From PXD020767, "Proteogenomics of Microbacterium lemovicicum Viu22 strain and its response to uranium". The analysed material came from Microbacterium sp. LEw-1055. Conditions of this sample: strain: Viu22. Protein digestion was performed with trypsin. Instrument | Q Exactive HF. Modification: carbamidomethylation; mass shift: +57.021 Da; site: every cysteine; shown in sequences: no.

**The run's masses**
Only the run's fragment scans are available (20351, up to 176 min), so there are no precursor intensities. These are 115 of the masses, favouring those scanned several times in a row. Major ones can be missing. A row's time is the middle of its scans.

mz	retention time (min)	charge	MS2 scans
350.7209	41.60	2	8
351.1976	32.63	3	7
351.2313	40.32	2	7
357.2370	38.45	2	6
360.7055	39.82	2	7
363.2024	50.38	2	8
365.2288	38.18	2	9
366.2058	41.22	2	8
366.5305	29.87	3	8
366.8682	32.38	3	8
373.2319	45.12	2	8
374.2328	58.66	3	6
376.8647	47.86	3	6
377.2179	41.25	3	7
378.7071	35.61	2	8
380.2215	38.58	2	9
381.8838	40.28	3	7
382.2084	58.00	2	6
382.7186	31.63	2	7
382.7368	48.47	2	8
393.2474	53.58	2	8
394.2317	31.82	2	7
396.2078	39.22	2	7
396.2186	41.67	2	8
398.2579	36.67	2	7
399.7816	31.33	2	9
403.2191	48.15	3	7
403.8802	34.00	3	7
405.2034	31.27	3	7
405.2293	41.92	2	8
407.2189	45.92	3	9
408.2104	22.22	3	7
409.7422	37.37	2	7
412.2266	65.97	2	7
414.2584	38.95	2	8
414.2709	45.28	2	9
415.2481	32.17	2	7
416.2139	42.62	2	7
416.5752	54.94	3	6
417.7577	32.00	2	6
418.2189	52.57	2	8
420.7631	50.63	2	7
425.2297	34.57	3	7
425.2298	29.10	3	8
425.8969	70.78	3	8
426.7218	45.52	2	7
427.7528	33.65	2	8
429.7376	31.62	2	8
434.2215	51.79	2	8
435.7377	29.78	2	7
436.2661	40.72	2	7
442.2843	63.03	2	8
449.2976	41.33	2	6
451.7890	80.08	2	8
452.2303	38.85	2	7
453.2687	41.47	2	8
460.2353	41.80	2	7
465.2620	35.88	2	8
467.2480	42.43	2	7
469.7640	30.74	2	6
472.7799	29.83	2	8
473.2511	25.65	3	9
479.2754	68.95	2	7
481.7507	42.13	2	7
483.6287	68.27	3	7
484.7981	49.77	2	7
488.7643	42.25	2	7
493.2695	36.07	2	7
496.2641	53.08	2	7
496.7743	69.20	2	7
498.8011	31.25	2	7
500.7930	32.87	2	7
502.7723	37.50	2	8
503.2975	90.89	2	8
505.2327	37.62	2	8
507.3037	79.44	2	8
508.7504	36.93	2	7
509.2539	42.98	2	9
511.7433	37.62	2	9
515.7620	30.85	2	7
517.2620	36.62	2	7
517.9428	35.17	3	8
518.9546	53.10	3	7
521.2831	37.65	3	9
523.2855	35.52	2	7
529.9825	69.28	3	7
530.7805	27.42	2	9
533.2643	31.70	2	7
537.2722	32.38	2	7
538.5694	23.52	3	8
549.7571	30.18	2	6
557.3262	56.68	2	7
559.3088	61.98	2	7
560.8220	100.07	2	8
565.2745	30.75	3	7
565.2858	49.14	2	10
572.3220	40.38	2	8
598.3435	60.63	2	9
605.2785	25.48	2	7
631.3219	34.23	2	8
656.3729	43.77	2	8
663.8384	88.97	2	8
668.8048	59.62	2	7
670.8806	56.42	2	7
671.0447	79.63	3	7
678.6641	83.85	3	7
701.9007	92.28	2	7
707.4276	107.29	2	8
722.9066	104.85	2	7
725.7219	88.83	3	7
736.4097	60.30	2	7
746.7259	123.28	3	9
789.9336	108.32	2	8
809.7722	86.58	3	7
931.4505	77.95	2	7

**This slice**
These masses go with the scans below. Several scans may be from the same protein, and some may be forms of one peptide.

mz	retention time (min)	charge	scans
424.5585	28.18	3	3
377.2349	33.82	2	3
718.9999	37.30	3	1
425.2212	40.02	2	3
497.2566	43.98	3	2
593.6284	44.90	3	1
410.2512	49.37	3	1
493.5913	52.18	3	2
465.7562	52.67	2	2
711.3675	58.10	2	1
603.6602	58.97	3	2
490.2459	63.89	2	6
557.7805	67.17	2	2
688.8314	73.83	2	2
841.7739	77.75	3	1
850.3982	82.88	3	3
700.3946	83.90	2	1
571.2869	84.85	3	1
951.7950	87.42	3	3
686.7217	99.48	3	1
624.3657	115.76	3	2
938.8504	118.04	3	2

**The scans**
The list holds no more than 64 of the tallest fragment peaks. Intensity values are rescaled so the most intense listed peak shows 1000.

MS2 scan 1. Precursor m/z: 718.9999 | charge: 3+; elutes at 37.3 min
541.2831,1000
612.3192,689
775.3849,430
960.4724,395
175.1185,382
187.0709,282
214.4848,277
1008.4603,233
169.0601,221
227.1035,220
Match: EGDPDRPELGEGGAYATQHR (prob. 90%)
Matched peaks: y1 +R = 175.1185, y4 +TQH = 541.2831, y5 +A = 612.3192, y6 +Y = 775.3849, b2 +EG = 187.0709, b2-H2O = 169.0601, PE internal = 227.1035

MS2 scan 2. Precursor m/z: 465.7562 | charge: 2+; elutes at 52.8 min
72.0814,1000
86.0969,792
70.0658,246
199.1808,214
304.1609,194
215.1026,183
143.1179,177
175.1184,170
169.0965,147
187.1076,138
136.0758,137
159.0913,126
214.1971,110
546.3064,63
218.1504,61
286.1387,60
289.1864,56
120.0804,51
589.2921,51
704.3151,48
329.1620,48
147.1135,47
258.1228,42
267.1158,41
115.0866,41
Match: VDAVAWAAK (prob. 99%)
Matched peaks: y1 +K = 147.1135, y2 +A = 218.1504, y3 +A = 289.1864, y5 +AW = 546.3064, b2 +VD = 215.1026, b3 +A = 286.1387, a2 = 187.1076, AW internal = 258.1228, AWA internal = 329.1620, immonium V = 72.0814, immonium W = 159.0913

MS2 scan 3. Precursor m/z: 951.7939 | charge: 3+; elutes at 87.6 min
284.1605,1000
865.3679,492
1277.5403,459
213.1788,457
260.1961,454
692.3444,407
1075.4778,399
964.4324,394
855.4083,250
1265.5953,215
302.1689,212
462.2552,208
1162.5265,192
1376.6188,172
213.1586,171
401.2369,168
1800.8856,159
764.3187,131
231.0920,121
Match: STIVTKDNYQDVLVDSGYYTESDLK (prob. 90%)
Matched peaks: y2 +LK = 260.1961, y4 +SD = 462.2552, y6 +TE = 692.3444, y7 +Y = 855.4083, y10 +SGY = 1162.5265, y11 +D = 1277.5403, y12 +V = 1376.6188, b3 +STI = 302.1689, b4 +V = 401.2369, b11 = 1265.5953, b3-H2O = 284.1605, IV internal = 213.1586

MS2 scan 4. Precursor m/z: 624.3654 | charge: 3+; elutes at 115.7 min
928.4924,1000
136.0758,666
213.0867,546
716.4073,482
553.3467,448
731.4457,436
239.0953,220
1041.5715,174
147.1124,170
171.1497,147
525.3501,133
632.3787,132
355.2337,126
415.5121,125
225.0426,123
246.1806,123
Match: RPISVYPDLVVALAMVK (prob. 99%)
Matched peaks: y1 +K = 147.1124, y2 +V = 246.1806, y6 = 632.3787, y7 +V = 731.4457, b5 = 553.3467, b6 +Y = 716.4073, b8 +PD = 928.4924, b9 +L = 1041.5715, a5 = 525.3501, PD internal = 213.0867, VALA internal = 355.2337, immonium Y = 136.0758

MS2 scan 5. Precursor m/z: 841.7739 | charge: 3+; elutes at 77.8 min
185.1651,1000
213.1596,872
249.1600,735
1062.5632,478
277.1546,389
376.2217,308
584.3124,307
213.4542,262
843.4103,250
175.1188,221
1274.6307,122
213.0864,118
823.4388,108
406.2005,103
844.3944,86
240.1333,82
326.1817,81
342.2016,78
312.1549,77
Match: unassigned

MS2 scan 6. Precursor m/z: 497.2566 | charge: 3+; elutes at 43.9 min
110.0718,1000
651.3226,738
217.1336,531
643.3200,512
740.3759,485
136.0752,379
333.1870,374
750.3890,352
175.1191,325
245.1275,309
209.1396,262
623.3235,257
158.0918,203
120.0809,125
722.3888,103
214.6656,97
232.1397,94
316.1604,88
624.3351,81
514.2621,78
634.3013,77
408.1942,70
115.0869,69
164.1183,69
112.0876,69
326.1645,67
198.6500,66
Match: HVREEVPFYTGR (prob. 99%)
Source protein: Coproheme decarboxylase (chdC, A0A4Y3QR01, Microbacterium testaceum)
Matched peaks: y1 +R = 175.1191, y2 +G = 232.1397, y3 +T = 333.1870, y5 +FY = 643.3200, y6 +P = 740.3759, b5 = 651.3226, b5(2+) = 326.1645, b6 +V = 750.3890, y1-NH3 = 158.0918, y3-NH3 = 316.1604, b5-NH3 = 634.3013, a2 = 209.1396, a5 = 623.3235, PF-CO internal = 217.1336, PF internal = 245.1275, PFY internal = 408.1942, VREE internal = 514.2621, immonium H = 110.0718, immonium R-NH3 = 112.0876, immonium F = 120.0809, immonium Y = 136.0752

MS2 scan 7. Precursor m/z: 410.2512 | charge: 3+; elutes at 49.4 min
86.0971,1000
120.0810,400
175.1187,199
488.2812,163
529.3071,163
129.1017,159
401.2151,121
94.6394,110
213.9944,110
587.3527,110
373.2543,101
Match: TRTAVIVDVVR (prob. 99%)
Matched peaks: y1 +R = 175.1187, y3 +VV = 373.2543, y4 +D = 488.2812, y5 +V = 587.3527, b5 = 529.3071, immonium L/I = 86.0971

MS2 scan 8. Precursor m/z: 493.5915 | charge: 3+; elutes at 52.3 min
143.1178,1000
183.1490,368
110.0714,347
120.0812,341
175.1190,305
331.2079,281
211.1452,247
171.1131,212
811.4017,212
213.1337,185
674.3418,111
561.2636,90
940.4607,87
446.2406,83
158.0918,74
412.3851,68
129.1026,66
Match: AVSAPIEHIDDGVR (prob. 99%)
Matched peaks: y1 +R = 175.1190, y3 +GV = 331.2079, y4 +D = 446.2406, y5 +D = 561.2636, y6 +I = 674.3418, y7 +H = 811.4017, y8 +E = 940.4607, b2 +AV = 171.1131, y1-NH3 = 158.0918, a2 = 143.1178, PI-CO internal = 183.1490, PI internal = 211.1452, immonium H = 110.0714

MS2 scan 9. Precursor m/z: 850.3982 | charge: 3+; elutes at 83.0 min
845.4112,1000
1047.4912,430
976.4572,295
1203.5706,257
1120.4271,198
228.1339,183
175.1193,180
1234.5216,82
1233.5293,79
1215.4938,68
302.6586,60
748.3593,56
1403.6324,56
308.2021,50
Match: SGGSTDATEEAGGIIGVAMPTQQSER (prob. 90%)
Matched peaks: y1 +R = 175.1193, y6 = 748.3593, y7 +P = 845.4112, y8 +M = 976.4572, y9 +A = 1047.4912, y11 +GV = 1203.5706, b14 = 1233.5293, b16 +IG = 1403.6324, GGI internal = 228.1339

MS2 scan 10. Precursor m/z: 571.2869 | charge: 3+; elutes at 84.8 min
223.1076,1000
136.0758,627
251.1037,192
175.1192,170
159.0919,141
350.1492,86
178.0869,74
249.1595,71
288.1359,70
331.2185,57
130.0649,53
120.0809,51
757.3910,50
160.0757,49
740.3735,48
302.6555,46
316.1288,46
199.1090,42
Match: SYEWYLLPEAERR (prob. 90%)
Source protein: Coproheme decarboxylase (chdC, A0A4Y3QR01, Microbacterium testaceum)
Matched peaks: y1 +R = 175.1192, y2 +R = 331.2185, y6 = 757.3910, b2 +SY = 251.1037, y6-NH3 = 740.3735, a2 = 223.1076, EW-CO internal = 288.1359, EW internal = 316.1288, WY internal = 350.1492, immonium Y = 136.0758, immonium W = 159.0919

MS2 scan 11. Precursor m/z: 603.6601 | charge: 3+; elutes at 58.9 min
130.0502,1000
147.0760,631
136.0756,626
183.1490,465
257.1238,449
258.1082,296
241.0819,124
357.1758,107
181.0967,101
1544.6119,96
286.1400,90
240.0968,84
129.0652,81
Match: IGDALHGKAPIYQAVQQ (prob. 60%) or another sequence or form (prob. 40%)
Matched peaks: y1 +Q = 147.0760, b3 +IGD = 286.1400, b4 +A = 357.1758, y1-H2O = 129.0652, y1-NH3 = 130.0502, y2-H2O = 257.1238, y2-NH3 = 258.1082, immonium Y = 136.0756

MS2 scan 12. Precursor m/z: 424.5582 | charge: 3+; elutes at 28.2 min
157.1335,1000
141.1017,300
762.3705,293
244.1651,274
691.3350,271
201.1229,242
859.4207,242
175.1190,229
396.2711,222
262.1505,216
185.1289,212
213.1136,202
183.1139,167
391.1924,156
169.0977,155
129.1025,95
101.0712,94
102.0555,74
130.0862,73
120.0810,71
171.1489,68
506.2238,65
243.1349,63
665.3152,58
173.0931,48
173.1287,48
Match: ALEVPAGKDESR (prob. 99%)
Matched peaks: y1 +R = 175.1190, y2 +S = 262.1505, y3 +E = 391.1924, y4 +D = 506.2238, y6 +GK = 691.3350, y7 +A = 762.3705, y8 +P = 859.4207, b2 +AL = 185.1289, a2 = 157.1335, PA-CO internal = 141.1017, PA internal = 169.0977, LE internal = 243.1349, immonium E = 102.0555

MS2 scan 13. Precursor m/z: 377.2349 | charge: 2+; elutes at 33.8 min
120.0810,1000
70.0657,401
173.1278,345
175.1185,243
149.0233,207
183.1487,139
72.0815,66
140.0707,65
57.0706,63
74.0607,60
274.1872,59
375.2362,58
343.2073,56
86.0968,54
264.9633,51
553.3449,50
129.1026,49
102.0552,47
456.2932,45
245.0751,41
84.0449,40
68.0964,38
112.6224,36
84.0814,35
Match: TVPLAPR (prob. 99%)
Matched peaks: y1 +R = 175.1185, y3 +AP = 343.2073, y4 +L = 456.2932, y5 +P = 553.3449, a1 = 74.0607, a2 = 173.1278, immonium P = 70.0657, immonium V = 72.0815, immonium L/I = 86.0968

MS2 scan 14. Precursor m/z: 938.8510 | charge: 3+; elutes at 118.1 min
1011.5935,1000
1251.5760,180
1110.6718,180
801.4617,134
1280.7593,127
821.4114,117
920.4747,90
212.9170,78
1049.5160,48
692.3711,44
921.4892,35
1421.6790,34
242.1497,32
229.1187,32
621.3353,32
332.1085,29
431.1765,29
Match: AVAEHLAEVESDVALGIVPLGTGNLLAR (prob. 90%)
Matched peaks: y8 = 801.4617, y10 +PL = 1011.5935, y11 +V = 1110.6718, y13 +GI = 1280.7593, b3 +AVA = 242.1497, b6 +EHL = 621.3353, b7 +A = 692.3711, b8 +E = 821.4114, b9 +V = 920.4747, b10 +E = 1049.5160, b12 +SD = 1251.5760, b14 +VA = 1421.6790, EV internal = 229.1187, ESD internal = 332.1085, VESD internal = 431.1765

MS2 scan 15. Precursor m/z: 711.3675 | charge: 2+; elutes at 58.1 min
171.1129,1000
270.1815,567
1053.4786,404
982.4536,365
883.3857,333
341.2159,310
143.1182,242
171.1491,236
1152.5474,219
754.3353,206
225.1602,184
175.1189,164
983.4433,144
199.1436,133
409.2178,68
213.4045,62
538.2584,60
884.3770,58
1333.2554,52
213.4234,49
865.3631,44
Match: VAVVAVESEEYAR (prob. 99%)
Matched peaks: y1 +R = 175.1189, y3 +YA = 409.2178, y4 +E = 538.2584, y6 +SE = 754.3353, y7 +E = 883.3857, y8 +V = 982.4536, y9 +A = 1053.4786, y10 +V = 1152.5474, b2 +VA = 171.1129, b3 +V = 270.1815, y7-H2O = 865.3631, a2 = 143.1182, VV-CO internal = 171.1491, VV internal = 199.1436, AVVA internal = 341.2159

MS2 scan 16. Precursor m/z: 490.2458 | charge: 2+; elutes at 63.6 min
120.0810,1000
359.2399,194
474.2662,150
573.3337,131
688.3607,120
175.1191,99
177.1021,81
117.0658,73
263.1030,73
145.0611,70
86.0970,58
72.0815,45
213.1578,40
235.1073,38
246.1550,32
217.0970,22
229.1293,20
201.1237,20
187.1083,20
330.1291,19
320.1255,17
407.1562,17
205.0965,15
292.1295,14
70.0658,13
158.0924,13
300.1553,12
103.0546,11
Match: SGFDVDIAR (prob. 99%)
Matched peaks: y1 +R = 175.1191, y2 +A = 246.1550, y3 +I = 359.2399, y4 +D = 474.2662, y5 +V = 573.3337, y6 +D = 688.3607, b2 +SG = 145.0611, b3 +F = 292.1295, b4 +D = 407.1562, y1-NH3 = 158.0924, y2-NH3 = 229.1293, a2 = 117.0658, GF-CO internal = 177.1021, GF internal = 205.0965, FD-CO internal = 235.1073, FD internal = 263.1030, DIA internal = 300.1553, GFD internal = 320.1255, DVD internal = 330.1291, immonium V = 72.0815, immonium L/I = 86.0970, immonium F = 120.0810

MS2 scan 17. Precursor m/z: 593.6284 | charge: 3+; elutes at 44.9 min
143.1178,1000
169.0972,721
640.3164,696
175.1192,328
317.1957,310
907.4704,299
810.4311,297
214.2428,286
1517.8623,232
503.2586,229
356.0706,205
Match: AVQEELSDPAVHADAAR (prob. 90%)
Source protein: Peptide chain release factor 1 (prfA, A0A4Y3QGY8, Microbacterium testaceum)
Matched peaks: y1 +R = 175.1192, y3 +AA = 317.1957, y5 +AD = 503.2586, y6 +H = 640.3164, y8 +AV = 810.4311, y9 +P = 907.4704, a2 = 143.1178, PA internal = 169.0972

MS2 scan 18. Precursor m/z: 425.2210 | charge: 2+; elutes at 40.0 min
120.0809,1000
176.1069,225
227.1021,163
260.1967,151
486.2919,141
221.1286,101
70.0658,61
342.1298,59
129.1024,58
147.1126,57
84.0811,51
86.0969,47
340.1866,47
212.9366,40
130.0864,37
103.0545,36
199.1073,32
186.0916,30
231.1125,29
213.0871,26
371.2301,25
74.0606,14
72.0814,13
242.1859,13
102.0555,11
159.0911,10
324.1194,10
Match: FTDPEIK (prob. 99%)
Source protein: Sugar ABC transporter substrate-binding protein (DC432_01075, A0A2T7WZ50, Microbacterium testaceum)
Matched peaks: y1 +K = 147.1126, y2 +I = 260.1967, y4 +PE = 486.2919, y1-H2O = 129.1024, y1-NH3 = 130.0864, y2-H2O = 242.1859, y3-H2O = 371.2301, b2-H2O = 231.1125, a2 = 221.1286, PE-CO internal = 199.1073, DP internal = 213.0871, PE internal = 227.1021, DPE-H2O internal = 324.1194, PEI internal = 340.1866, DPE internal = 342.1298, immonium P = 70.0658, immonium T = 74.0606, immonium K-NH3 = 84.0811, immonium L/I = 86.0969, immonium E = 102.0555, immonium F = 120.0809

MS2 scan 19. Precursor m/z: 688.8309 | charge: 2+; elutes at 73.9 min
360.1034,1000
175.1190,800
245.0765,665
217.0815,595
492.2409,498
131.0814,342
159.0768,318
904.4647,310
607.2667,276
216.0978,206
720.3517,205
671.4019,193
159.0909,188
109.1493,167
Match: DEDLALIDTSER (prob. 99%)
Matched peaks: y1 +R = 175.1190, y4 +TSE = 492.2409, y5 +D = 607.2667, y6 +I = 720.3517, y8 +AL = 904.4647, b2 +DE = 245.0765, b3 +D = 360.1034, a2 = 217.0815

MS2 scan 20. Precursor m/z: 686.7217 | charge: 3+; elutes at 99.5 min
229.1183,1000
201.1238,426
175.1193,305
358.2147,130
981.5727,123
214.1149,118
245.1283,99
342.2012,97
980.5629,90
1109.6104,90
Match: VELLPFLHEQAIAITAHR (prob. 90%)
Matched peaks: y1 +R = 175.1193, y9 = 980.5629, y10 +E = 1109.6104, b2 +VE = 229.1183, b3 +L = 342.2012, a2 = 201.1238, PF internal = 245.1283, LPF internal = 358.2147

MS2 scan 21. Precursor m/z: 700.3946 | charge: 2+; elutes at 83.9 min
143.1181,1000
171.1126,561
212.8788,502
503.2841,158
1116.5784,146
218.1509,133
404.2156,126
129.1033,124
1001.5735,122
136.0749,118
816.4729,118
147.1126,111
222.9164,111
Match: GLLDGQTVIVDAAK (prob. 99%)
Matched peaks: y1 +K = 147.1126, y2 +A = 218.1509, y4 +DA = 404.2156, y5 +V = 503.2841, y8 +TVI = 816.4729, y10 +GQ = 1001.5735, y11 +D = 1116.5784, b2 +GL = 171.1126, y1-H2O = 129.1033, a2 = 143.1181

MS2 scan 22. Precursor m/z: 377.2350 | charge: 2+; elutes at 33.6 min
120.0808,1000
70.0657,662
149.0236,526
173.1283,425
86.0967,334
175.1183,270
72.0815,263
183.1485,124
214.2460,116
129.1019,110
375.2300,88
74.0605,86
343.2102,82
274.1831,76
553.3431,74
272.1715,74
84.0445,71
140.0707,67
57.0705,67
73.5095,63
The same precursor as scan 13 and at about the same time. Recurring here: that scan's y1, y3 and y5.
Match: TVPLAPR (prob. 98%)
Matched peaks: y1 +R = 175.1183, y2 +P = 272.1715, y3 +A = 343.2102, y5 +PL = 553.3431, a1 = 74.0605, a2 = 173.1283, immonium P = 70.0657, immonium V = 72.0815, immonium L/I = 86.0967

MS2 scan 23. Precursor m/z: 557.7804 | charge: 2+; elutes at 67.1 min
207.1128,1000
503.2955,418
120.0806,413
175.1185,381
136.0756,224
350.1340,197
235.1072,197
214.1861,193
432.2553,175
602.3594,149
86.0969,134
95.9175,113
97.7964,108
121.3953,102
Match: SFDYVAGSLR (prob. 99%)
Matched peaks: y1 +R = 175.1185, y4 +GSL = 432.2553, y5 +A = 503.2955, y6 +V = 602.3594, b2 +SF = 235.1072, b3 +D = 350.1340, a2 = 207.1128, immonium L/I = 86.0969, immonium F = 120.0806, immonium Y = 136.0756

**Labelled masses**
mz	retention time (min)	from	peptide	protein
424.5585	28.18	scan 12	ALEVPAGKDESR	-
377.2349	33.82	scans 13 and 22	TVPLAPR	-
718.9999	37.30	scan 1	EGDPDRPELGEGGAYATQHR	-
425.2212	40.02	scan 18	FTDPEIK	Sugar ABC transporter substrate-binding protein (A0A2T7WZ50)
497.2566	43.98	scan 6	HVREEVPFYTGR	chdC
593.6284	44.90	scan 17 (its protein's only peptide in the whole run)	AVQEELSDPAVHADAAR	prfA (rests on one peptide)
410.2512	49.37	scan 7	TRTAVIVDVVR	-
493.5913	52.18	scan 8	AVSAPIEHIDDGVR	-
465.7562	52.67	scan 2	VDAVAWAAK	-
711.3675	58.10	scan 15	VAVVAVESEEYAR	-
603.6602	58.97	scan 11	IGDALHGKAPIYQAVQQ (uncertain)	-
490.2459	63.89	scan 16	SGFDVDIAR	-
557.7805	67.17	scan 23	SFDYVAGSLR	-
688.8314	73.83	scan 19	DEDLALIDTSER	-
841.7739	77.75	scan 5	not assigned	-
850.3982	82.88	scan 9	SGGSTDATEEAGGIIGVAMPTQQSER	-
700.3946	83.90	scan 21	GLLDGQTVIVDAAK	-
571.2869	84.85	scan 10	SYEWYLLPEAERR	chdC
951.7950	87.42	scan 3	STIVTKDNYQDVLVDSGYYTESDLK	-
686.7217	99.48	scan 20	VELLPFLHEQAIAITAHR	-
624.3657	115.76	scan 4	RPISVYPDLVVALAMVK	-
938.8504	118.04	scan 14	AVAEHLAEVESDVALGIVPLGTGNLLAR	-

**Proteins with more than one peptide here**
- Scans 6 and 10: 2 peptides of Coproheme decarboxylase (chdC, A0A4Y3QR01, Microbacterium testaceum). These scans cover residues 130-142 and 200-211 of its 223 residues.